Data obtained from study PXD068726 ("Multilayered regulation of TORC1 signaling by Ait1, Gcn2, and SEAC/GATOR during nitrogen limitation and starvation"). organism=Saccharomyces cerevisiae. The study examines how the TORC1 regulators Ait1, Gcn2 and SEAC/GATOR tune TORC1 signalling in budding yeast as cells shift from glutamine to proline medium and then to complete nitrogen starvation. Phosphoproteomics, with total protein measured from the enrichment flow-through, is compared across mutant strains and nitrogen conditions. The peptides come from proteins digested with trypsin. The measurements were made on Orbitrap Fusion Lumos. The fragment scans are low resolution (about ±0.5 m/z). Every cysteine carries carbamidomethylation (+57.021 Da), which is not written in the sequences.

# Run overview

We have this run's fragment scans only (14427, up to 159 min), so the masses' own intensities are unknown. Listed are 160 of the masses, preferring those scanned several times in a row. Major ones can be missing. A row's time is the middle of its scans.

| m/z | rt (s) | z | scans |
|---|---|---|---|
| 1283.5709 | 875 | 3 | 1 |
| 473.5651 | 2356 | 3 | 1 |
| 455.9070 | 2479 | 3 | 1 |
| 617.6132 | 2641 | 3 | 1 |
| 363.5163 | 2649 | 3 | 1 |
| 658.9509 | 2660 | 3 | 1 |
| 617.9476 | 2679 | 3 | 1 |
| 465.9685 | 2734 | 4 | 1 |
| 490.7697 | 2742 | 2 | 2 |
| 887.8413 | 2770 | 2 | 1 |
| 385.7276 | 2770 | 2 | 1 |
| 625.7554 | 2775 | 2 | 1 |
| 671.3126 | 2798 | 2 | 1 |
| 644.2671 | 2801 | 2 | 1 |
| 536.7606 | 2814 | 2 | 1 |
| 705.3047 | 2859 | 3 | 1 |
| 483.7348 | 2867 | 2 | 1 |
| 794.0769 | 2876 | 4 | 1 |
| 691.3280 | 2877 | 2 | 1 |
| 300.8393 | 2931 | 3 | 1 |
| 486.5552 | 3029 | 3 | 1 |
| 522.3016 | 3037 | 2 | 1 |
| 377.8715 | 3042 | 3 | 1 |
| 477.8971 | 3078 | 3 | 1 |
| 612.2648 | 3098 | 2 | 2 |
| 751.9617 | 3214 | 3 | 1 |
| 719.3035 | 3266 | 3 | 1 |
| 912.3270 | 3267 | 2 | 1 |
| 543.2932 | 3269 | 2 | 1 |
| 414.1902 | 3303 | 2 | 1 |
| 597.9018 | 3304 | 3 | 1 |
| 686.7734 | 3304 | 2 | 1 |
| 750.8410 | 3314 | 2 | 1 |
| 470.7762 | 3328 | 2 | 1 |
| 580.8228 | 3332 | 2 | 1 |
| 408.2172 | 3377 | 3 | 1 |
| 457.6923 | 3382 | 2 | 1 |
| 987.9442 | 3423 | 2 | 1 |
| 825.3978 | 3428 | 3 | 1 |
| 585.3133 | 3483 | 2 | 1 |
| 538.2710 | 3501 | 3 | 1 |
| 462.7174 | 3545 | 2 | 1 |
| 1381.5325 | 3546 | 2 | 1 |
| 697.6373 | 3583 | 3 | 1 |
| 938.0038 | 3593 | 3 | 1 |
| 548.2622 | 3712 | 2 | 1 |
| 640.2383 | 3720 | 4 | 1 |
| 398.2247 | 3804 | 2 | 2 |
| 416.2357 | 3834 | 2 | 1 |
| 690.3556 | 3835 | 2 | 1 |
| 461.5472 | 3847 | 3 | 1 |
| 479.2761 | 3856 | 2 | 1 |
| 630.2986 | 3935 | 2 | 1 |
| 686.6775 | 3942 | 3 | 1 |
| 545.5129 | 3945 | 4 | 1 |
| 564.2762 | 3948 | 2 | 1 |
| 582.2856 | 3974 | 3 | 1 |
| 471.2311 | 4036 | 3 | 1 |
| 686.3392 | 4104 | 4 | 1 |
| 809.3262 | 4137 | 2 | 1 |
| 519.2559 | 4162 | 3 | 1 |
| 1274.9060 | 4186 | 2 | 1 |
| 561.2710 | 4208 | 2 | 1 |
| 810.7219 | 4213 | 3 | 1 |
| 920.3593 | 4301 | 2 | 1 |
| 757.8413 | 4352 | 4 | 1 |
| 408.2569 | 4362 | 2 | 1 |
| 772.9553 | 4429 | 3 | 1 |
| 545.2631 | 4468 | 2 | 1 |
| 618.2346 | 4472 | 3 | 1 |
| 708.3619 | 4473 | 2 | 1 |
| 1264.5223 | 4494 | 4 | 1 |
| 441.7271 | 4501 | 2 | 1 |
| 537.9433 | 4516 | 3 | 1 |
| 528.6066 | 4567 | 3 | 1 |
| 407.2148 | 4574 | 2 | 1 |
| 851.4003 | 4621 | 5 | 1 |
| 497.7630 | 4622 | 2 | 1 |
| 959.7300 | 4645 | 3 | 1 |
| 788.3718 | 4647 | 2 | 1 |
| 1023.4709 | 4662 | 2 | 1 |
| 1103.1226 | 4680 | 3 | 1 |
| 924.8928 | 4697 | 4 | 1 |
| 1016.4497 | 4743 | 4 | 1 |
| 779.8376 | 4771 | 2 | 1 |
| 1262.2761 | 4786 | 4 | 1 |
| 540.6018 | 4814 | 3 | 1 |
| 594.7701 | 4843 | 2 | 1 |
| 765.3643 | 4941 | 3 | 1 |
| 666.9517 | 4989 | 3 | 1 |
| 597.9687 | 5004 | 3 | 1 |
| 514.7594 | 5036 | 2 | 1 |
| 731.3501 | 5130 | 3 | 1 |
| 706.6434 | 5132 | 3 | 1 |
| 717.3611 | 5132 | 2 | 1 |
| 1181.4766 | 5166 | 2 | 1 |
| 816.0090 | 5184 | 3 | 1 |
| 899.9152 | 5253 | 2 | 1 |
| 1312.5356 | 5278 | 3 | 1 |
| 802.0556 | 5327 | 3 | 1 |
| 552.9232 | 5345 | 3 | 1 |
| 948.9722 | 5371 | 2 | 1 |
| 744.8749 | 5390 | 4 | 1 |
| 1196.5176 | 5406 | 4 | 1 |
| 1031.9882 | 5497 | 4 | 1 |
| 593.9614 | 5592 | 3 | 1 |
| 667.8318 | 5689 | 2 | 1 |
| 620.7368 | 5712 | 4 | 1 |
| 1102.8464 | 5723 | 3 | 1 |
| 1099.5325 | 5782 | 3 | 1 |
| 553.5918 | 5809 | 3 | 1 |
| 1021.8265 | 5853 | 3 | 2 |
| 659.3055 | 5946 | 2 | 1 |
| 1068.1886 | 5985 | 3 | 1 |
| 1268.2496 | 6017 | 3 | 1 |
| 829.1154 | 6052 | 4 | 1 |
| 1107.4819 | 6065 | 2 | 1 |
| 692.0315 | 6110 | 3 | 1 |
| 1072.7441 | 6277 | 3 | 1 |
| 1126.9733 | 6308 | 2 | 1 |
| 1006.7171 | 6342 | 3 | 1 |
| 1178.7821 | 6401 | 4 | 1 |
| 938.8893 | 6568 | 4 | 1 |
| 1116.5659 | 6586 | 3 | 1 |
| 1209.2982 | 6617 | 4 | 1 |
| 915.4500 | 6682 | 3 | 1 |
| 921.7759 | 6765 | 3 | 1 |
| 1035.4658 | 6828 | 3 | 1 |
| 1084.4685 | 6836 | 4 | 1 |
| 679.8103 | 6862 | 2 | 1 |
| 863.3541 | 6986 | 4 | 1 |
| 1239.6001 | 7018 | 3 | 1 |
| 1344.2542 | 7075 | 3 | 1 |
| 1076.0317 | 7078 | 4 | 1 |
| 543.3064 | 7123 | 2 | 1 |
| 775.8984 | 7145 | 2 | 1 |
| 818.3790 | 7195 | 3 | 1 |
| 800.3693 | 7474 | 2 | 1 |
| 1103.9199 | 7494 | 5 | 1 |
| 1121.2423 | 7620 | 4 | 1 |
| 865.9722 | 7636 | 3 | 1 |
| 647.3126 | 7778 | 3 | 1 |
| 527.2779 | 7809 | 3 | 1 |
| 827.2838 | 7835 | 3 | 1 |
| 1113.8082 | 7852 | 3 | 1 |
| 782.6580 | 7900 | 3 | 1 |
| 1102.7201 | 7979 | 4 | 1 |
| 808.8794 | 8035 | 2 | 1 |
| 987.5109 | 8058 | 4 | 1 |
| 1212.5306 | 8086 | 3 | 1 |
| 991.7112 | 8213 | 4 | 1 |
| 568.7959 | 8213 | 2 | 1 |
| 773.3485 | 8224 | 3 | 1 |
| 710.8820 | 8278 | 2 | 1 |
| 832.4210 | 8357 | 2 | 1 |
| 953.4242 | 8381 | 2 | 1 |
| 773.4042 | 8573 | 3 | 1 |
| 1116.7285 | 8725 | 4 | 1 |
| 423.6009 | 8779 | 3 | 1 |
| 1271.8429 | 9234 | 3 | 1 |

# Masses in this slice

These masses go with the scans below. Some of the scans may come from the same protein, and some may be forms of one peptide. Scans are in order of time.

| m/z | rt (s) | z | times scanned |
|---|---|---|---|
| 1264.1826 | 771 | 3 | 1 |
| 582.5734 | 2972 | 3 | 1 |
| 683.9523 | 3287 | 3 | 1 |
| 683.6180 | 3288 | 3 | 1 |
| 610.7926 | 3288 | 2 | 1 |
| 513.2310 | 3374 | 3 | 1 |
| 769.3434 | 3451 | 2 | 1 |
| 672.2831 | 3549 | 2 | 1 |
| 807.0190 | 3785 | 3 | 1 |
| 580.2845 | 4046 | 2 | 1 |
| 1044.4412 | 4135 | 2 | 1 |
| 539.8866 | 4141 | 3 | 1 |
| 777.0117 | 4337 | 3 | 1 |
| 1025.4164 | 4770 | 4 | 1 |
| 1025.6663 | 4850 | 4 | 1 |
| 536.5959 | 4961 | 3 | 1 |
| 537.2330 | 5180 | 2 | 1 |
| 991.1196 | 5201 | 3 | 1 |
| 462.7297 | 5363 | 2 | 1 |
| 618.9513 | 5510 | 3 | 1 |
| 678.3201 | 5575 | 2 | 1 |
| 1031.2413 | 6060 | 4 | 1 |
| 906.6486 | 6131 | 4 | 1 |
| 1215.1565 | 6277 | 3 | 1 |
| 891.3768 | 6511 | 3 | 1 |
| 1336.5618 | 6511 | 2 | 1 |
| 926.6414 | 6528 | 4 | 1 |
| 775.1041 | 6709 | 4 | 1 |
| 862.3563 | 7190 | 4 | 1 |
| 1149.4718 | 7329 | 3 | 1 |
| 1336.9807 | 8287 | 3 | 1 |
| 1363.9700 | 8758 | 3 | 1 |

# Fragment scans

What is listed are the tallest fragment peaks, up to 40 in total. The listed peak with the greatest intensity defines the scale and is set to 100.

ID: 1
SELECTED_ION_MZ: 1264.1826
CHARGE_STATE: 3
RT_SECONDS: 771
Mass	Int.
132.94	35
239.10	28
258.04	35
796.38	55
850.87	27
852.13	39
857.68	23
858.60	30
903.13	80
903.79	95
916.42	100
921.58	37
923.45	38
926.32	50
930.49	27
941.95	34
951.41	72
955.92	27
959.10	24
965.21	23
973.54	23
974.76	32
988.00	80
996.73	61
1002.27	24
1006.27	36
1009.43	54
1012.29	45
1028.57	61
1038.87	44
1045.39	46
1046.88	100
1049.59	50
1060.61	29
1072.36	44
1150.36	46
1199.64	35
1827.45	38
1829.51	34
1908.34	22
Hits: no reliable match

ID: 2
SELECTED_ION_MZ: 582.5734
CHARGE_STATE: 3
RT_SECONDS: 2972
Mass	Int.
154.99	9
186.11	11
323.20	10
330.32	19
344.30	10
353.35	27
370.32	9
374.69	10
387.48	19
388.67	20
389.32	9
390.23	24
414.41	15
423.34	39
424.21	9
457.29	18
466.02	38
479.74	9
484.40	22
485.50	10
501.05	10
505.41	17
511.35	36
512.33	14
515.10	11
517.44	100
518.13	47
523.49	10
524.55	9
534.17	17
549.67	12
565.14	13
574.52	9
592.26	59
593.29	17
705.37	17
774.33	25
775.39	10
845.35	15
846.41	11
Hits:
  HGKTPS(+79.97)DAS(+79.97)ISDQSR 0.50
  HGKT(+79.97)PSDAS(+79.97)ISDQSR 0.40
Same sequence; the site is what is uncertain.
From: Kelch repeat-containing protein 1 (KEL1, P38853)
Identified fragments, assuming the first: {"y5": 592.26, "y13(3+)": 518.13, "y8-H3PO4(2+)": 423.34, "b7-H3PO4(2+) or y6(2+)": 353.35, "y7-H3PO4": 774.33, "y3": 390.23, "b8-H3PO4(2+)": 388.67, "y6": 705.37, "y5+i": 593.29, "y4": 505.41, "y8-H3PO4": 845.35, "b3": 323.20, "y7-H3PO4+i": 775.39}

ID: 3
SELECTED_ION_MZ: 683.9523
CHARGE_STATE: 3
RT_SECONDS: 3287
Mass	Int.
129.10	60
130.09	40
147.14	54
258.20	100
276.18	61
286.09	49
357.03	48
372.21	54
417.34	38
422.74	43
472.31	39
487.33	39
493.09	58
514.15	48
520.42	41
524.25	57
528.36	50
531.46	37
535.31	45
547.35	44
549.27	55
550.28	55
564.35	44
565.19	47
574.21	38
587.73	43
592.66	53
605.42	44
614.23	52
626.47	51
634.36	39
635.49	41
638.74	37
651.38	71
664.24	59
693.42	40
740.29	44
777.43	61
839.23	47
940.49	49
Hits:
  SDTAGHDS(+79.97)ANHVIDASDEK as its M+1 isotope 0.35
  S(+79.97)DTAGHDSANHVIDASDEK as its M+1 isotope 0.35
  SDT(+79.97)AGHDSANHVIDASDEK as its M+1 isotope 0.15
Same sequence; the site is what is uncertain.
From: Kelch repeat-containing protein 1 (KEL1, P38853)
Identified fragments, assuming the first: {"prec-H3PO4(3+)": 651.38, "y2": 276.18, "y7": 777.43, "y1-H2O": 129.10, "y6": 664.24, "y5": 549.27, "y1": 147.14, "b3-H2O": 286.09, "y10(2+)": 564.35, "b13(2+)": 693.42}

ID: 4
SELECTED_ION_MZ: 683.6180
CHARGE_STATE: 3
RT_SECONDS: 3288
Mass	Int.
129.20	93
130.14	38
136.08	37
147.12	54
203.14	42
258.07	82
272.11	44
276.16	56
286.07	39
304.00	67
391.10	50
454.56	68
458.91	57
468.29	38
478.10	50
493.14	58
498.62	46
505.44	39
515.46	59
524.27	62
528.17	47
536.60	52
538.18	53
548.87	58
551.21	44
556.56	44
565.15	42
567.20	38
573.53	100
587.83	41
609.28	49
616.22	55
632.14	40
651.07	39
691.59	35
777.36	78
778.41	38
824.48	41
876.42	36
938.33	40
Hits:
  SDTAGHDS(+79.97)ANHVIDASDEK 0.90
  SDT(+79.97)AGHDSANHVIDASDEK 0.10
Same sequence; the site is what is uncertain.
From: Kelch repeat-containing protein 1 (KEL1, P38853)
Identified fragments, assuming the first: {"y7": 777.36, "b3": 304.00, "y2": 276.16, "y1": 147.12, "b11-H3PO4(2+)": 538.18, "y3": 391.10, "y4": 478.10, "b2": 203.14, "prec-H3PO4(3+)": 651.07, "y7+i": 778.41, "y8": 876.42}

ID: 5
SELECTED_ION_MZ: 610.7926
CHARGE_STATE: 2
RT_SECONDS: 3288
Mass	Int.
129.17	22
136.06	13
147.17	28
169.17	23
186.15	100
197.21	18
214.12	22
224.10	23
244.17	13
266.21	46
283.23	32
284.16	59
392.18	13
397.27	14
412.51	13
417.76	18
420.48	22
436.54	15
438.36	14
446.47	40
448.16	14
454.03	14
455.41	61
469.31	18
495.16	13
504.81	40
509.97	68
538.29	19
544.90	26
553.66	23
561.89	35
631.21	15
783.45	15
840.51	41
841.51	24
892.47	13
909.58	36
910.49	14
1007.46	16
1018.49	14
Hits:
  NVS(+79.97)GPSTTLHK 0.99
From: Kelch repeat-containing protein 1 (KEL1, P38853)
Identified fragments: {"a2": 186.15, "y9-H3PO4(2+)": 455.41, "y2": 284.16, "y2-H2O": 266.21, "y8": 840.51, "y9-H3PO4": 909.58, "prec-H3PO4(2+)": 561.89, "b3-H3PO4": 283.23, "y1": 147.17, "y10-H2O(2+)": 544.90, "y8+i": 841.51, "b2": 214.12, "y1-H2O": 129.17, "b2-NH3": 197.21, "y9": 1007.46, "y7": 783.45, "y9-H3PO4+i": 910.49, "y3": 397.27, "y7(2+)": 392.18}

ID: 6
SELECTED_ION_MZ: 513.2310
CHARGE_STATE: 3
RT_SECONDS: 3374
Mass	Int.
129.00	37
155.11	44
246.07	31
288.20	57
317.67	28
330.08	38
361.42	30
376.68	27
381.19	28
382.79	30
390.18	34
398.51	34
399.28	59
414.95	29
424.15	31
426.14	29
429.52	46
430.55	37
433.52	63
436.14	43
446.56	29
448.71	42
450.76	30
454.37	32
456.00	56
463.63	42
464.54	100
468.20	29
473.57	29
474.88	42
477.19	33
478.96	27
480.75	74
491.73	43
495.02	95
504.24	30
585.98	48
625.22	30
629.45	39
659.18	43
Hits:
  S(+79.97)LSSTGEHNQELR 0.85
  SLS(+79.97)STGEHNQELR 0.05
Same sequence; the site is what is uncertain.
From: Nitrogen permease regulator 3 (NPR3, P38742)
Identified fragments, assuming the first: {"prec-H3PO4(3+)": 480.75, "y2": 288.20, "y10(2+)": 585.98, "y8(2+)": 491.73, "y5": 659.18, "y7(2+)": 463.63, "y11(2+)": 629.45}

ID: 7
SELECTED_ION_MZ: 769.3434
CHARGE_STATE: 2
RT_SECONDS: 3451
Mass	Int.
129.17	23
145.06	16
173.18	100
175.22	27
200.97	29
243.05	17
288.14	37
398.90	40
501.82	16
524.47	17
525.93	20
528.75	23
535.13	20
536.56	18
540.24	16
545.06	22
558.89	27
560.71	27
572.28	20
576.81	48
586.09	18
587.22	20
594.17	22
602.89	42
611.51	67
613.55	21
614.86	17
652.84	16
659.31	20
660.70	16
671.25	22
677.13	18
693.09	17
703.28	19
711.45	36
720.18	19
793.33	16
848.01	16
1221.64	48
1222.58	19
Hits:
  SLSS(+79.97)TGEHNQELR 0.50
  SLSST(+79.97)GEHNQELR 0.30
  SLS(+79.97)STGEHNQELR 0.15
Same sequence; the site is what is uncertain.
From: Nitrogen permease regulator 3 (NPR3, P38742)
Identified fragments, assuming the first: {"a2": 173.18, "b11-H3PO4(2+) or y10-H3PO4(2+)": 576.81, "y6(2+)": 398.90, "y2 or b3": 288.14, "b2": 200.97, "y1": 175.22, "y4": 545.06, "y5": 659.31, "prec-H3PO4(2+)": 720.18}

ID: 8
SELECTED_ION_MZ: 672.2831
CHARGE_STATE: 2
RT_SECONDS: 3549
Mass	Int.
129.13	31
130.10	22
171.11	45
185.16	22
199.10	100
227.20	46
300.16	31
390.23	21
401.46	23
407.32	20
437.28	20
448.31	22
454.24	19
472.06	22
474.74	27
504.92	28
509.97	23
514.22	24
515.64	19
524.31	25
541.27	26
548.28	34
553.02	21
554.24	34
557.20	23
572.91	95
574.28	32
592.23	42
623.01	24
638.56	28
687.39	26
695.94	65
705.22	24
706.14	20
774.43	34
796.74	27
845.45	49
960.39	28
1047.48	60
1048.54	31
Hits:
  TPSDAS(+79.97)ISDQSR 0.95
From: Kelch repeat-containing protein 1 (KEL1, P38853)
Identified fragments: {"b2": 199.10, "y11-H3PO4(2+) or y10(2+)": 572.91, "y10-H3PO4": 1047.48, "y8-H3PO4": 845.45, "a2": 171.11, "y5": 592.23, "y7-H3PO4": 774.43, "y10-H3PO4+i": 1048.54, "y9-H3PO4": 960.39, "y4": 504.92, "b6-H3PO4": 541.27, "y10-H3PO4(2+)": 524.31, "y6": 705.22, "b5": 472.06, "y3": 390.23, "b5-H2O": 454.24}

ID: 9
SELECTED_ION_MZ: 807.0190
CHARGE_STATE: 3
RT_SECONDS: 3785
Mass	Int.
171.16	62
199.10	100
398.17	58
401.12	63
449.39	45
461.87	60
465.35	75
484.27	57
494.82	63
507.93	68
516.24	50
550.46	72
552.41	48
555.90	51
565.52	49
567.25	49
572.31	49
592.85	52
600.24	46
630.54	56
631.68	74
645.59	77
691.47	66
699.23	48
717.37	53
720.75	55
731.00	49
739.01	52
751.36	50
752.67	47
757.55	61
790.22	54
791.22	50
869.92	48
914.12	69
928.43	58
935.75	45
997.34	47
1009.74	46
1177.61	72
Hits:
  TPSYS(+79.97)TSSHTIASGGNYTEHNK 0.15
  TPS(+79.97)YSTSSHTIASGGNYTEHNK 0.15
  TPSY(+79.97)STSSHTIASGGNYTEHNK 0.15
  TPSYSTS(+79.97)SHTIASGGNYTEHNK 0.10
Same sequence; the site is what is uncertain.
From: Vacuolar zinc transporter COT1 (COT1, P32798), if the peptide is right
Identified fragments, assuming the first: {"b2": 199.10, "y11": 1177.61, "a2": 171.16, "y3": 398.17, "b6": 717.37, "b10-H3PO4(2+)": 516.24, "b10(2+)": 565.52, "b4": 449.39}

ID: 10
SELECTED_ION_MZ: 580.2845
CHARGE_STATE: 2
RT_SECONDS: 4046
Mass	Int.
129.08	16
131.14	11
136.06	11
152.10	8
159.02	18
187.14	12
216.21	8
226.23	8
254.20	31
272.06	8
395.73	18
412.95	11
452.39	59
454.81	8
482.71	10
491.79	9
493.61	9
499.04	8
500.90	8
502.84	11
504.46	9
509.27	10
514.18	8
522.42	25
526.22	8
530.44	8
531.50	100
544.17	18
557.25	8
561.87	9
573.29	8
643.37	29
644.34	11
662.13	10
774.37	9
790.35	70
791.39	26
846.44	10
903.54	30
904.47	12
Hits: not identified

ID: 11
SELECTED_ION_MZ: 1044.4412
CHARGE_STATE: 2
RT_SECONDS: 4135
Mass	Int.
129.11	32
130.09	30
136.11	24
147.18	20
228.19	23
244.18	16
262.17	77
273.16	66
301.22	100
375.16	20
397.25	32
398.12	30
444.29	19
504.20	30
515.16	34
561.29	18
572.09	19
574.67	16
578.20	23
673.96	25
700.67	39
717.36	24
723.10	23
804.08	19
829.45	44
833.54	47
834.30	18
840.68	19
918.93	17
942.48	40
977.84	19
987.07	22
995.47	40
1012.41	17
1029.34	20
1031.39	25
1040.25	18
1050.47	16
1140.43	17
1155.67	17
Hits:
  HYNESS(+79.97)ELSQNNTEIDK 0.45
  HYNES(+79.97)SELSQNNTEIDK 0.25
  HYNESSELS(+79.97)QNNTEIDK 0.25
Same sequence; the site is what is uncertain.
From: Kelch repeat-containing protein 1 (KEL1, P38853)
Identified fragments, assuming the first: {"b2": 301.22, "y2": 262.17, "a2": 273.16, "y7": 833.54, "b7-H3PO4": 829.45, "prec-H3PO4(2+)": 995.47, "b8-H3PO4": 942.48, "b9-H3PO4(2+)": 515.16, "y1-H2O": 129.11, "b3-H2O": 397.25, "y4": 504.20, "imm. Y": 136.11, "y1": 147.18, "y3": 375.16, "b9-H3PO4": 1029.34, "b8": 1040.25, "a8": 1012.41, "y2-H2O": 244.18}

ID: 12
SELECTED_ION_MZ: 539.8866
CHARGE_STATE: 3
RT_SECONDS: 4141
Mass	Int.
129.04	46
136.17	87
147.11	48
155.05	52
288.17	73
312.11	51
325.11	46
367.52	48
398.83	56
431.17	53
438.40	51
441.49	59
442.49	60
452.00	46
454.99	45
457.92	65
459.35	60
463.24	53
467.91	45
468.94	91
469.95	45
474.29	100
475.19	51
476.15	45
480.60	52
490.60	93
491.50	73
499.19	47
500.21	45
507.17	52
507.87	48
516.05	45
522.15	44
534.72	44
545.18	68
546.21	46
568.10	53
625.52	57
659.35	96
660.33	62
Hits:
  SLS(+79.97)S(+79.97)TGEHNQELR 0.45
  S(+79.97)LSS(+79.97)TGEHNQELR 0.15
  SLS(+79.97)ST(+79.97)GEHNQELR 0.15
  S(+79.97)LS(+79.97)STGEHNQELR 0.10
Same sequence; the site is what is uncertain.
From: Nitrogen permease regulator 3 (NPR3, P38742)
Identified fragments, assuming the first: {"y5": 659.35, "y2": 288.17, "y4": 545.18, "y6(2+)": 398.83, "y7(2+)": 463.24, "prec-H3PO4(3+)": 507.17}

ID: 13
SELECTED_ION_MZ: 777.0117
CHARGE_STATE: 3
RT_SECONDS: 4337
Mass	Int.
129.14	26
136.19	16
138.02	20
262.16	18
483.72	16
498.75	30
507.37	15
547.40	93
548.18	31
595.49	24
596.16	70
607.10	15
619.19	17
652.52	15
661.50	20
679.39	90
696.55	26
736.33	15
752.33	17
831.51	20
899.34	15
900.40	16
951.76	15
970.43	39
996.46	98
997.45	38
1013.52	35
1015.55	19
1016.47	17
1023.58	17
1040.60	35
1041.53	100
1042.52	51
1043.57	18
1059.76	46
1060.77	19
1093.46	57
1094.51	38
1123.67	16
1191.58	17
Hits:
  IS(+79.97)ESVRDNSAPPPYEESESR 0.45
  ISES(+79.97)VRDNSAPPPYEESESR 0.40
  ISESVRDNS(+79.97)APPPYEESESR 0.10
Same sequence; the site is what is uncertain.
From: Activator of C kinase protein 1 (ACK1, Q07622)
Identified fragments, assuming the first: {"b10-H3PO4": 1041.53, "y8": 996.46, "y9(2+)": 547.40, "b5 or y10(2+)": 596.16, "y9": 1093.46, "b10-H3PO4+i": 1042.52, "y19-H3PO4(2+)": 1059.76, "y9+i": 1094.51, "y8+i": 997.45, "y8(2+)": 498.75, "y2": 262.16, "b11(2+)": 619.19, "b6": 752.33, "imm. Y": 136.19, "y7": 899.34, "y6": 736.33, "y5": 607.10}

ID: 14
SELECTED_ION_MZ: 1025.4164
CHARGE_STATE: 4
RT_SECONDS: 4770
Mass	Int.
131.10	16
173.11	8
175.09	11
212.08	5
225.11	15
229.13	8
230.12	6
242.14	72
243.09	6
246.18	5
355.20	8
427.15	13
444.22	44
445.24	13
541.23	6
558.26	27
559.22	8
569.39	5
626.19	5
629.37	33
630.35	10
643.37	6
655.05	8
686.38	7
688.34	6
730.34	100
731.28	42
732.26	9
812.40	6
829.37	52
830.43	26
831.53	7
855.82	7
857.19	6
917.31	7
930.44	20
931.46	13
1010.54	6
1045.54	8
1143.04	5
Hits:
  LQINDS(+79.97)DNDNDDNNNDNNKGDGNDDDNNTVTANPTAR 0.85
From: Uncharacterized protein YJR012C (YJR012C, P47087)
Identified fragments: {"y7": 730.34, "b2": 242.14, "y8": 829.37, "y4": 444.22, "y7+i": 731.28, "y6": 629.37, "y5": 558.26, "y8+i": 830.43, "y9": 930.44, "b2-NH3": 225.11, "y9+i": 931.46, "y4+i": 445.24, "y4-NH3": 427.15, "y1": 175.09, "y6+i": 630.35, "b3": 355.20, "y5+i": 559.22, "y2-NH3": 229.13, "y5-NH3": 541.23, "y8-NH3": 812.40, "y2": 246.18}

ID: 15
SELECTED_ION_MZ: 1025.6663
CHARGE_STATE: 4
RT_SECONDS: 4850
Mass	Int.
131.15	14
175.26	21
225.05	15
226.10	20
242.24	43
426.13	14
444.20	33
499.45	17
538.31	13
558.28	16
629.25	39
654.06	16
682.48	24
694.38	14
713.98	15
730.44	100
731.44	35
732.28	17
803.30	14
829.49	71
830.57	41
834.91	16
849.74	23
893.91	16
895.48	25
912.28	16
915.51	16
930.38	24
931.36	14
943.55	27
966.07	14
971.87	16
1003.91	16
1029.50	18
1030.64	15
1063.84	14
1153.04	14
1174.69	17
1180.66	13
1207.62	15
Hits:
  LQINDS(+79.97)DNDNDDNNNDNNKGDGNDDDNNTVTANPTAR as its M+1 isotope 0.75
  LQINDSDNDNDDNNNDNNKGDGNDDDNNT(+79.97)VTANPTAR as its M+1 isotope 0.05
Same sequence; the site is what is uncertain.
From: Uncharacterized protein YJR012C (YJR012C, P47087), if the peptide is right
Identified fragments, assuming the first: {"y7": 730.44, "y8": 829.49, "b2": 242.24, "y8+i": 830.57, "y6": 629.25, "y7+i": 731.44, "y4": 444.20, "y17(2+)": 895.48, "y9": 930.38, "y24(3+)": 849.74, "y1": 175.26, "y5": 558.28, "y23-H2O(2+)": 1207.62, "y9+i": 931.36}

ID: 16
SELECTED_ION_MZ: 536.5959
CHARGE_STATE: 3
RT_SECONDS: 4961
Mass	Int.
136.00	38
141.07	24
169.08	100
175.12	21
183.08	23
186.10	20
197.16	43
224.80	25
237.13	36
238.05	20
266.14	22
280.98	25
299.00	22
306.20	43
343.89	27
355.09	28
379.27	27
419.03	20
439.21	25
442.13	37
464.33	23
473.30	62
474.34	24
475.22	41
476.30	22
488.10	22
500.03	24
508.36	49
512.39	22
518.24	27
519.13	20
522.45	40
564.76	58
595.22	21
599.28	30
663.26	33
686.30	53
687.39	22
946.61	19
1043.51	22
Hits:
  ANPVIS(+79.97)PYSSSHLR 0.98
From: Uncharacterized protein YEL043W (YEL043W, P32618)
Identified fragments: {"b2-NH3": 169.08, "y10-H3PO4(2+)": 564.76, "y6": 686.30, "y9-H3PO4(2+)": 508.36, "y12(3+)": 475.22, "imm. Y": 136.00, "y11(2+)": 663.26, "y5": 599.28, "y6(2+)": 343.89, "b10-H3PO4(2+)": 500.03, "b3-NH3": 266.14, "y4": 512.39, "y6+i": 687.39, "y1": 175.12, "b2": 186.10, "y8": 946.61}

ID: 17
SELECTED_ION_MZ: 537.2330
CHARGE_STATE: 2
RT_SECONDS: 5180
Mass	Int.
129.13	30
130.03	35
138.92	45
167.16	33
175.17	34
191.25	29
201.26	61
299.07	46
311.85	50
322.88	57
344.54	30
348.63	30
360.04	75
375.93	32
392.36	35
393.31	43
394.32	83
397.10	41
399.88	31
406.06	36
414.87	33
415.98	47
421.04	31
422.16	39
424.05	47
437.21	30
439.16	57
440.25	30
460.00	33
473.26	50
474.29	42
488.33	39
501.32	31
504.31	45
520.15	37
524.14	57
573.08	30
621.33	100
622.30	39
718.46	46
Hits:
  TSS(+79.97)PPMFAR 0.50
  T(+79.97)SSPPMFAR 0.25
  TS(+79.97)SPPMFAR 0.20
Same sequence; the site is what is uncertain.
From: Kelch repeat-containing protein 1 (KEL1, P38853)
Identified fragments, assuming the first: {"y5": 621.33, "y4": 524.14, "y6": 718.46, "y3": 393.31, "prec-H3PO4(2+)": 488.33, "y5+i": 622.30, "y1": 175.17}

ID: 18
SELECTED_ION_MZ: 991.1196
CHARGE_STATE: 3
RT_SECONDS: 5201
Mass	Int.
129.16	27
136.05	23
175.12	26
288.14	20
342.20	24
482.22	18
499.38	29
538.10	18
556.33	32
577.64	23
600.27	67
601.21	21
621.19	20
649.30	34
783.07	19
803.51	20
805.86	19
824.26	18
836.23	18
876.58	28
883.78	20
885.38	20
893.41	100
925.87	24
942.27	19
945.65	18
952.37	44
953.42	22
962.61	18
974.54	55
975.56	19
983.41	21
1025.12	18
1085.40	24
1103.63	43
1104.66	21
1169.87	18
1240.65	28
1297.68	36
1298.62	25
Hits:
  KVNS(+79.97)GEADTVYDSNIGHEASTDTPNLR as its M+1 isotope 0.60
  KVNSGEADT(+79.97)VYDSNIGHEASTDTPNLR as its M+1 isotope 0.15
  KVNSGEADTVYDS(+79.97)NIGHEASTDTPNLR as its M+1 isotope 0.10
Same sequence; the site is what is uncertain.
From: Nitrogen permease regulator 3 (NPR3, P38742)
Identified fragments, assuming the first: {"y5": 600.27, "y9": 974.54, "y10": 1103.63, "y12": 1297.68, "y12(2+)": 649.30, "y4": 499.38, "y11": 1240.65, "y1": 175.12, "y12+i": 1298.62, "b3": 342.20, "imm. Y": 136.05, "y10+i": 1104.66, "y5+i": 601.21, "y2": 288.14, "y9+i": 975.56, "y15(3+)": 538.10, "y17(2+)": 945.65}

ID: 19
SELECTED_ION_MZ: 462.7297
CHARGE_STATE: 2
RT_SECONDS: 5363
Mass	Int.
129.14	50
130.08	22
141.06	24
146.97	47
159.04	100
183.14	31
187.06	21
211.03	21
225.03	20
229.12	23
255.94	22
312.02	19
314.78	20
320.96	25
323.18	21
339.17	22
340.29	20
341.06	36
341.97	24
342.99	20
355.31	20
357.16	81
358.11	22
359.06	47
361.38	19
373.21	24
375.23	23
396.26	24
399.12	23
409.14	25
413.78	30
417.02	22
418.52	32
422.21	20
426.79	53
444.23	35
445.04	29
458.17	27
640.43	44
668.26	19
Hits:
  DAS(+79.97)LTPLK 0.95
From: Actin-related protein 5 (ARP5, P53946)
Identified fragments: {"a2": 159.04, "y3": 357.16, "y1-H2O": 129.14, "y1": 146.97, "y6-H3PO4": 640.43, "prec-H3PO4(2+)": 413.78, "y4": 458.17, "y3+i": 358.11, "b3-H3PO4": 255.94, "y3-H2O": 339.17, "b2": 187.06}

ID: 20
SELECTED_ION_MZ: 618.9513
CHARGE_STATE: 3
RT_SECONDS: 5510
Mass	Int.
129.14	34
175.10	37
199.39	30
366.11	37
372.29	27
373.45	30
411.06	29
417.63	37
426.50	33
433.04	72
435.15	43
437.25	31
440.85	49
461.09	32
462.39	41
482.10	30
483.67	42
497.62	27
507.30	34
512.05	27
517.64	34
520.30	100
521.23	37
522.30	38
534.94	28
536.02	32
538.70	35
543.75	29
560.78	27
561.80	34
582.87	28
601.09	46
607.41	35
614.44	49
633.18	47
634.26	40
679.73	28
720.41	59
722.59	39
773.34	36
Hits:
  ESLGS(+79.97)PAVQDASISSGNR 0.65
  ES(+79.97)LGSPAVQDASISSGNR 0.25
Same sequence; the site is what is uncertain.
From: Activator of C kinase protein 1 (ACK1, Q07622)
Identified fragments, assuming the first: {"y5": 520.30, "y4": 433.04, "y7": 720.41, "y6": 633.18, "y1": 175.10, "y5+i": 521.23, "y10(2+)": 517.64, "b9-H3PO4(2+)": 426.50}

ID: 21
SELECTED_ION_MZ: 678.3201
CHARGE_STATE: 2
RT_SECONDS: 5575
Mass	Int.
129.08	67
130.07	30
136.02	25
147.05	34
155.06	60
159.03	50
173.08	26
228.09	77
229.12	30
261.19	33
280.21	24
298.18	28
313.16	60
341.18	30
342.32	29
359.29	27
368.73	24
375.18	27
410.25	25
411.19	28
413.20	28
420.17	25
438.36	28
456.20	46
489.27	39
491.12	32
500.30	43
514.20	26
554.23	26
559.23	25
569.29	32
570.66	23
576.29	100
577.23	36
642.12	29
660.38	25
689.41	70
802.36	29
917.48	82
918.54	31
Hits:
  TGS(+79.97)IDLISNNNK 0.95
From: Uncharacterized protein YEL043W (YEL043W, P32618)
Identified fragments: {"y5": 576.29, "y8": 917.48, "b3-H3PO4": 228.09, "y6": 689.41, "y1-H2O": 129.08, "b2": 159.03, "b5-H3PO4": 456.20, "y4": 489.27, "y5+i": 577.23, "y1": 147.05, "y2": 261.19, "b6-H3PO4": 569.29, "y8+i": 918.54, "b4-H3PO4": 341.18, "y7": 802.36, "a3": 298.18, "a4": 411.19, "y3": 375.18, "b5": 554.23, "y5-NH3": 559.23}

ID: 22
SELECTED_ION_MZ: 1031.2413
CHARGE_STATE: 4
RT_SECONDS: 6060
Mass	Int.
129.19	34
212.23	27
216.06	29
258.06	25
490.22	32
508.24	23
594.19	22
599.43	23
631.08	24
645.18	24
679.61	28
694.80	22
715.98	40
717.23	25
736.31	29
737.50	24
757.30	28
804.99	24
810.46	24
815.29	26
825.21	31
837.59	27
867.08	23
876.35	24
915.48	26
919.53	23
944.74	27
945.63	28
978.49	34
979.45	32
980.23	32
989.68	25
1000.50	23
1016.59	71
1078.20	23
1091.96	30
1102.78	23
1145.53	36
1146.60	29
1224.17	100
Hits:
  VSPHLLSSTSSN(+0.98)GNTIS(+79.97)CPNVATNSQELEPNNDISTKK 0.10
  VS(+79.97)PHLLSSTSSNGNTISCPNVATNSQELEPNNDISTKK as its M+1 isotope 0.10
  VSPHLLSSTSSNGNTIS(+79.97)CPNVATNSQELEPNNDISTKK as its M+1 isotope 0.05
From: Vacuolar segregation protein 7 (VAC7, P53950), if the peptide is right
Identified fragments, assuming the first: {"y9": 1016.59, "y10": 1145.53, "y1-H2O": 129.19, "y10+i": 1146.60, "y8": 919.53}

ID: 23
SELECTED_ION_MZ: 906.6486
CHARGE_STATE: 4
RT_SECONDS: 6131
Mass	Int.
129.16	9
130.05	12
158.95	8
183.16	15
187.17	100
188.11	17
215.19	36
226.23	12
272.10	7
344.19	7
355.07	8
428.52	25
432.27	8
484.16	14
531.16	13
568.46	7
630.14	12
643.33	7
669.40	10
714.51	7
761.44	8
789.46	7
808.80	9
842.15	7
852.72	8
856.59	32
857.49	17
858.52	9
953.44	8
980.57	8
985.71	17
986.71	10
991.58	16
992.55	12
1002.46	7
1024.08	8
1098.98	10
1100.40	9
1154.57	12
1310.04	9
Hits:
  TLEPIPKEENAEEDDESEWS(+79.97)DDEPEVVREK 0.45
  TLEPIPKEENAEEDDES(+79.97)EWSDDEPEVVREK 0.45
Same sequence; the site is what is uncertain.
From: Ribosome-associated complex subunit SSZ1 (SSZ1, P38788)
Identified fragments, assuming the first: {"a2": 187.17, "b2": 215.19, "y7": 856.59, "y7+i": 857.49, "y8 or y24-H2O(3+)": 985.71, "y25-H3PO4(3+) or y24(3+)": 991.58, "y4": 531.16, "y5": 630.14, "y1-NH3": 130.05, "y1-H2O": 129.16, "y9": 1100.40, "b7-H2O": 761.44, "y3": 432.27, "imm. W": 158.95, "b3": 344.19}

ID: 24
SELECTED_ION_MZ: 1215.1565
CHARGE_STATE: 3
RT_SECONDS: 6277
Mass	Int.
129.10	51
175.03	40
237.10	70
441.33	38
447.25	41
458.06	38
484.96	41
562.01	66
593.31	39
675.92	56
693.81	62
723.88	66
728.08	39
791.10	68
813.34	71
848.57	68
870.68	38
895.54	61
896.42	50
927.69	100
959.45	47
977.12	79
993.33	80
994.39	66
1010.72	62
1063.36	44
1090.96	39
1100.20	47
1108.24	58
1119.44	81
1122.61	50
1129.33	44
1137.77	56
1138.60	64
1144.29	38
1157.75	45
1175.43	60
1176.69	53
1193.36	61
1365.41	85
Hits:
  VHGISVS(+79.97)ADFDSDNEDNEDGSFSQNGYNDNASR as its M+1 isotope 0.40
  VHGIS(+79.97)VSADFDSDNEDNEDGSFSQNGYNDNASR as its M+1 isotope 0.20
  VHGISVSADFDSDNEDNEDGS(+79.97)FSQNGYNDNASR as its M+1 isotope 0.10
  VHGISVSADFDS(+79.97)DNEDNEDGSFSQNGYNDNASR as its M+1 isotope 0.10
Same sequence; the site is what is uncertain.
From: Epsin-3 (ENT3, P47160), if the peptide is right
Identified fragments, assuming the first: {"b2": 237.10, "y5": 562.01, "y10": 1138.60, "y4": 447.25, "y1": 175.03, "b6": 593.31}

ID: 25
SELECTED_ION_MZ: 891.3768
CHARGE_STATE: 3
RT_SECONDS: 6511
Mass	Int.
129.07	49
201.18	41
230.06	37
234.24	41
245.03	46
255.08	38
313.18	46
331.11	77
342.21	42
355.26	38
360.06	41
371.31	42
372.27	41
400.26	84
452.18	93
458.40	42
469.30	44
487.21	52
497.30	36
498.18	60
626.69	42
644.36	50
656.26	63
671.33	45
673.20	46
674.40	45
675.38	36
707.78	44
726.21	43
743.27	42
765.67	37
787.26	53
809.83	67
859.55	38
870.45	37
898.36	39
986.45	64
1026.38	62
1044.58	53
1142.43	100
Hits:
  VEEDGNVADEDDEIGVAQMASS(+79.97)PSK 0.85
From: Kelch repeat-containing protein 1 (KEL1, P38853)
Identified fragments: {"y11": 1142.43, "y4-H3PO4": 400.26, "y3": 331.11, "y9": 986.45, "y6": 656.26, "y4": 498.18, "b20(2+)": 1044.58, "y7": 787.26, "y5-H3PO4": 487.21, "y1-H2O": 129.07, "b7": 743.27, "y2": 234.24, "a2": 201.18, "b17-H2O(2+)": 870.45, "b14(2+)": 765.67}

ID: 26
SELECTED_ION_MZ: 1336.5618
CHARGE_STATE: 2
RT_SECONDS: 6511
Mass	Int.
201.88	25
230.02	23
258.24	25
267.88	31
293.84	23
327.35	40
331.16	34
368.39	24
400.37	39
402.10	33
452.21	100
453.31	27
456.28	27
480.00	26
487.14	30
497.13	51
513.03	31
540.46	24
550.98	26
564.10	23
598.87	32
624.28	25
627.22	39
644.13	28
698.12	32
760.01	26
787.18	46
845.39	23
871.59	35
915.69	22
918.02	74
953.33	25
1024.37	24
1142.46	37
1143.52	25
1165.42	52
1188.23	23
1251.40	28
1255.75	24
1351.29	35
Same neutral mass as scan 25, at another charge and at about the same time. The peaks in common include that scan's y3, y7 and y11.
Hits:
  VEEDGNVADEDDEIGVAQMASS(+79.97)PSK 0.80
  VEEDGNVADEDDEIGVAQMAS(+79.97)SPSK 0.05
Same sequence; the site is what is uncertain.
From: Kelch repeat-containing protein 1 (KEL1, P38853)
Identified fragments, assuming the first: {"y7": 787.18, "b6-NH3": 627.22, "y11": 1142.46, "y3": 331.16, "y5-H3PO4": 487.14, "b6": 644.13, "y4-H2O": 480.00, "y11+i": 1143.52, "y12": 1255.75}

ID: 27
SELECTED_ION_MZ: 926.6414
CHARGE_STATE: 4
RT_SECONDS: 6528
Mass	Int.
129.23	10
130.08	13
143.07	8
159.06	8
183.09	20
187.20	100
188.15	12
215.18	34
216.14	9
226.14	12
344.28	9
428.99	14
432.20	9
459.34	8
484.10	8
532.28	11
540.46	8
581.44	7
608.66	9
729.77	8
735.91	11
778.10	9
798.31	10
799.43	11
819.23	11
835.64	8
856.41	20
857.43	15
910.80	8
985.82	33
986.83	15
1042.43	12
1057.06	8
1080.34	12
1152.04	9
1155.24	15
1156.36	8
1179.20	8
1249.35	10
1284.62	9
Hits:
  TLEPIPKEENAEEDDES(+79.97)EWS(+79.97)DDEPEVVREK 0.90
From: Ribosome-associated complex subunit SSZ1 (SSZ1, P38788)
Identified fragments: {"a2": 187.20, "b2": 215.18, "y8 or y24-H3PO4(3+)": 985.82, "y7(2+)": 428.99, "y1-NH3": 130.08, "y12-H3PO4(2+)": 735.91, "y1-H2O": 129.23, "b14(2+)": 798.31, "y3": 432.20, "y11-H3PO4": 1284.62, "b3": 344.28, "y10(2+)": 608.66, "imm. W": 159.06}

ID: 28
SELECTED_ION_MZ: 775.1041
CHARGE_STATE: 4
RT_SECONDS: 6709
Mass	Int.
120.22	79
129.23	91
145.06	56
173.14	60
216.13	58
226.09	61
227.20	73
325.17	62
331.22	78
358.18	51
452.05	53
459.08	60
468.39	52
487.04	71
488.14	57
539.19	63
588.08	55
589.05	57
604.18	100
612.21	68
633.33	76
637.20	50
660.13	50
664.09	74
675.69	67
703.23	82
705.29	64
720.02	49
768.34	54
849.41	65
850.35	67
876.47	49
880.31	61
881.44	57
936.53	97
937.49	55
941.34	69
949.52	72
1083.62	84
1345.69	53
Hits:
  ATST(+79.97)PGQGKQEPEDFVDFFSSESSKPSK 0.70
  ATS(+79.97)TPGQGKQEPEDFVDFFSSESSKPSK 0.20
Same sequence; the site is what is uncertain.
From: Epsin-3 (ENT3, P47160)
Identified fragments, assuming the first: {"y9": 936.53, "y10": 1083.62, "imm. F": 120.22, "y3": 331.22, "y6": 633.33, "y8": 849.41, "b7-H2O or b14-H3PO4(2+)": 705.29, "b2": 173.14, "a2": 145.06, "y9+i": 937.49, "y12": 1345.69}

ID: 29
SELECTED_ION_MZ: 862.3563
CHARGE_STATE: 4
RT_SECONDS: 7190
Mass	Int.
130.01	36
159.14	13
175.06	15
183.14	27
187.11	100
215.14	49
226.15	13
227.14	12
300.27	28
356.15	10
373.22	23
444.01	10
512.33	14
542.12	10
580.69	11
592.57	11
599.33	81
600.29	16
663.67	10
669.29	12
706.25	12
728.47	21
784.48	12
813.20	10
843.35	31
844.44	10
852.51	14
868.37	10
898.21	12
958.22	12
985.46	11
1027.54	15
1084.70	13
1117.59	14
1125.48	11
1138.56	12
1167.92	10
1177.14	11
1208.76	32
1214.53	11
Relative to scan 27, the neutral mass is about 257.14 Da lighter. Recurring here: that scan's b2. Shifted by that mass, divided by the ion's charge: scan 27's y3 to 175.06 (y1 here), y7(2+) to 300.27 (y5(2+) here).
Hits:
  TLEPIPKEENAEEDDES(+79.97)EWS(+79.97)DDEPEVVR 0.80
  T(+79.97)LEPIPKEENAEEDDESEWS(+79.97)DDEPEVVR 0.10
Same sequence; the site is what is uncertain.
From: Ribosome-associated complex subunit SSZ1 (SSZ1, P38788)
Identified fragments, assuming the first: {"a2": 187.11, "y5": 599.33, "b2": 215.14, "y7": 843.35, "y5(2+)": 300.27, "y3": 373.22, "y6": 728.47, "y5+i": 600.29, "y1": 175.06, "imm. W": 159.14, "y9": 1125.48, "y3-NH3": 356.15, "y7+i": 844.44}

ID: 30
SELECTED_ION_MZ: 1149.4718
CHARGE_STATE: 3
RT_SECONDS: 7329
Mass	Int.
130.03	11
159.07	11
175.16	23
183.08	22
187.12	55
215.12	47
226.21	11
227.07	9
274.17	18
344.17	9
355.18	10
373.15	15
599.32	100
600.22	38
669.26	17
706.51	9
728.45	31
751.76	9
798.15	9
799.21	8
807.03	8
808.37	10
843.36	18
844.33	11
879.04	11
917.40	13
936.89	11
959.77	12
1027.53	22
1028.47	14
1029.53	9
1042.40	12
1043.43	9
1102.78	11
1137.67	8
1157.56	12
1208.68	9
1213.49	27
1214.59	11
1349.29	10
Against scan 27, the neutral mass is about 257.14 Da lighter. Recurring here: scan 27's b2 and b3. Shifted by that mass: that scan's y3 to 175.16 (y1 here).
Hits:
  TLEPIPKEENAEEDDES(+79.97)EWS(+79.97)DDEPEVVR 0.90
From: Ribosome-associated complex subunit SSZ1 (SSZ1, P38788)
Identified fragments: {"y5": 599.32, "a2": 187.12, "b2": 215.12, "y5+i": 600.22, "y6": 728.45, "y10-H3PO4": 1213.49, "y1": 175.16, "y9-H3PO4": 1027.53, "y2": 274.17, "y7": 843.36, "y3": 373.15, "y9-H3PO4+i": 1028.47, "y14-H2O(2+)": 917.40, "imm. W": 159.07, "y10-H3PO4+i": 1214.59, "y7+i": 844.33, "y3-H2O": 355.18, "b3": 344.17}

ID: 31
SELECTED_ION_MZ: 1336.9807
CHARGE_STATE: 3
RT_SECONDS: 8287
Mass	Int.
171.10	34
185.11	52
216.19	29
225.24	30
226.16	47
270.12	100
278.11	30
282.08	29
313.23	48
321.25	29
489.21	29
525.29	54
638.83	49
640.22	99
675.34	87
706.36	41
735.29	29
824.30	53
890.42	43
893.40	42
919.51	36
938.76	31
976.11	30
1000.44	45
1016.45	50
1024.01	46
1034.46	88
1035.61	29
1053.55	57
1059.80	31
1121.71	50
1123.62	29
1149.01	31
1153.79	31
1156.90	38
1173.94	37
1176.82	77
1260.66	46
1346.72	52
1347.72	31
Hits:
  AVVIDDPPLRQT(+79.97)PEPFDEQSAYNPQSPIAIDFGSSK 0.50
  AVVIDDPPLRQTPEPFDEQS(+79.97)AYNPQSPIAIDFGSSK 0.20
  AVVIDDPPLRQTPEPFDEQSAYNPQS(+79.97)PIAIDFGSSK 0.10
  AVVIDDPPLRQTPEPFDEQSAY(+79.97)NPQSPIAIDFGSSK 0.05
Same sequence; the site is what is uncertain.
From: Actin-related protein 5 (ARP5, P53946)
Identified fragments, assuming the first: {"b3": 270.12, "y6": 640.22, "y10": 1034.46, "y5": 525.29, "y8": 824.30, "y13": 1346.72, "y11": 1121.71, "b2": 171.10, "y13+i": 1347.72, "y3": 321.25, "y2-H2O": 216.19, "y7-H2O": 735.29, "y10+i": 1035.61}

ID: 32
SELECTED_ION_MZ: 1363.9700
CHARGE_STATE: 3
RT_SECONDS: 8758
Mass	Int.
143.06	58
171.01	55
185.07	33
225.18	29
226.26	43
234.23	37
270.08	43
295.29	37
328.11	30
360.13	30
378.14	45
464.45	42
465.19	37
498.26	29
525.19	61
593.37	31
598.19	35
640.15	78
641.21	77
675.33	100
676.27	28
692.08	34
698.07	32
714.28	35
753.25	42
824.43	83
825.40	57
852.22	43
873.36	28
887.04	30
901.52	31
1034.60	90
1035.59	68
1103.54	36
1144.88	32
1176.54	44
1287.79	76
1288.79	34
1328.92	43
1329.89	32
Hits:
  AVVIDDPPLRQT(+79.97)PEPFDEQSAYNPQS(+79.97)PIAIDFGSSK as its M+1 isotope 0.50
  AVVIDDPPLRQTPEPFDEQS(+79.97)AYNPQS(+79.97)PIAIDFGSSK as its M+1 isotope 0.25
  AVVIDDPPLRQTPEPFDEQSAY(+79.97)NPQS(+79.97)PIAIDFGSSK as its M+1 isotope 0.10
Same sequence; the site is what is uncertain.
From: Actin-related protein 5 (ARP5, P53946)
Identified fragments, assuming the first: {"y10": 1034.60, "y8": 824.43, "y6": 640.15, "y10+i": 1035.59, "y5": 525.19, "a2": 143.06, "y8+i": 825.40, "b2": 171.01, "y4": 378.14, "b3": 270.08, "y7": 753.25, "y2": 234.23, "y11-H3PO4": 1103.54, "b21-H3PO4(2+)": 1144.88, "y4-H2O": 360.13, "b5": 498.26}

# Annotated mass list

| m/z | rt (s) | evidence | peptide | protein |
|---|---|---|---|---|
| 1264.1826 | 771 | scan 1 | not assigned | - |
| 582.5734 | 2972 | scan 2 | HGKTPS(+79.97)DAS(+79.97)ISDQSR (site uncertain) | KEL1 |
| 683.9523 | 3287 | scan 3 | SDTAGHDS(+79.97)ANHVIDASDEK as its M+1 isotope (site uncertain) | KEL1 |
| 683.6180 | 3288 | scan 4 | SDTAGHDS(+79.97)ANHVIDASDEK (site uncertain) | KEL1 |
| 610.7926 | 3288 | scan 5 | NVS(+79.97)GPSTTLHK | KEL1 |
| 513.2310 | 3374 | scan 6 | S(+79.97)LSSTGEHNQELR (site uncertain) | NPR3 |
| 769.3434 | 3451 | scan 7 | SLSS(+79.97)TGEHNQELR (site uncertain) | NPR3 |
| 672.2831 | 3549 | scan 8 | TPSDAS(+79.97)ISDQSR | KEL1 |
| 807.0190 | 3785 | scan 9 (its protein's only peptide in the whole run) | TPSYS(+79.97)TSSHTIASGGNYTEHNK (only a guess) | COT1, if the peptide is right (rests on one peptide) |
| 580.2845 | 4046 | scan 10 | not assigned | - |
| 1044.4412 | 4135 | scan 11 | HYNESS(+79.97)ELSQNNTEIDK (site uncertain) | KEL1 |
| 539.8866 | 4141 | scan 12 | SLS(+79.97)S(+79.97)TGEHNQELR (site uncertain) | NPR3 |
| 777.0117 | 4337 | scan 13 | IS(+79.97)ESVRDNSAPPPYEESESR (site uncertain) | ACK1 |
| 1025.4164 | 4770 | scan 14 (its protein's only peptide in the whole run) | LQINDS(+79.97)DNDNDDNNNDNNKGDGNDDDNNTVTANPTAR | YJR012C (rests on one peptide) |
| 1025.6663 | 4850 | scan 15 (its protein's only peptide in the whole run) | LQINDS(+79.97)DNDNDDNNNDNNKGDGNDDDNNTVTANPTAR as its M+1 isotope (uncertain) | YJR012C, if the peptide is right (rests on one peptide) |
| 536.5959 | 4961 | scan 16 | ANPVIS(+79.97)PYSSSHLR | YEL043W |
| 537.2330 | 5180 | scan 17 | TSS(+79.97)PPMFAR (site uncertain) | KEL1 |
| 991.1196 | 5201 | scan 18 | KVNS(+79.97)GEADTVYDSNIGHEASTDTPNLR as its M+1 isotope (site uncertain) | NPR3 |
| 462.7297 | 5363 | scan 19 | DAS(+79.97)LTPLK | ARP5 |
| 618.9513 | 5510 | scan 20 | ESLGS(+79.97)PAVQDASISSGNR (site uncertain) | ACK1 |
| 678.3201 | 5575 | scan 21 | TGS(+79.97)IDLISNNNK | YEL043W |
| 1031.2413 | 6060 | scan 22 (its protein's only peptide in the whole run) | VSPHLLSSTSSN(+0.98)GNTIS(+79.97)CPNVATNSQELEPNNDISTKK (only a guess) | VAC7, if the peptide is right (rests on one peptide) |
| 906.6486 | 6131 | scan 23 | TLEPIPKEENAEEDDESEWS(+79.97)DDEPEVVREK (site uncertain) | SSZ1 |
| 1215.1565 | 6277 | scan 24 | VHGISVS(+79.97)ADFDSDNEDNEDGSFSQNGYNDNASR as its M+1 isotope (only a guess) | ENT3, if the peptide is right |
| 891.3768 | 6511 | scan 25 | VEEDGNVADEDDEIGVAQMASS(+79.97)PSK | KEL1 |
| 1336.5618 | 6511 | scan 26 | VEEDGNVADEDDEIGVAQMASS(+79.97)PSK (site uncertain) | KEL1 |
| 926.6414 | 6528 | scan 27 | TLEPIPKEENAEEDDES(+79.97)EWS(+79.97)DDEPEVVREK | SSZ1 |
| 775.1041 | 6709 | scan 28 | ATST(+79.97)PGQGKQEPEDFVDFFSSESSKPSK (site uncertain) | ENT3 |
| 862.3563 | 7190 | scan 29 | TLEPIPKEENAEEDDES(+79.97)EWS(+79.97)DDEPEVVR (site uncertain) | SSZ1 |
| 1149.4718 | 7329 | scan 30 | TLEPIPKEENAEEDDES(+79.97)EWS(+79.97)DDEPEVVR | SSZ1 |
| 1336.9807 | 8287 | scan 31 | AVVIDDPPLRQT(+79.97)PEPFDEQSAYNPQSPIAIDFGSSK (site uncertain) | ARP5 |
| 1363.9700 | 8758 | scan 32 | AVVIDDPPLRQT(+79.97)PEPFDEQSAYNPQS(+79.97)PIAIDFGSSK as its M+1 isotope (site uncertain) | ARP5 |

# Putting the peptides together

- Scans 2, 3, 4, 5, 8, 11, 17, 25 and 26: 7 peptides of Kelch repeat-containing protein 1 (KEL1, P38853). These scans cover residues 15-29, 65-73, 92-102, 668-692, 699-715 and 727-745 of its 1164 residues.
- Scans 6, 7, 12 and 18: 2 peptides of Nitrogen permease regulator 3 (NPR3, P38742). These scans cover residues 312-324 and 483-509 of its 1146 residues.
- Scans 13 and 20: 2 peptides of Activator of C kinase protein 1 (ACK1, Q07622). These scans cover residues 142-179 of its 623 residues.
- Scans 16 and 21: 2 peptides of Uncharacterized protein YEL043W (YEL043W, P32618). These scans cover residues 522-533 and 716-729 of its 956 residues.
- Scans 19, 31 and 32: 2 peptides of Actin-related protein 5 (ARP5, P53946). These scans cover residues 5-48 of its 755 residues.
- Scans 23, 27, 29 and 30: 2 peptides of Ribosome-associated complex subunit SSZ1 (SSZ1, P38788). These scans cover residues 461-490 of its 538 residues.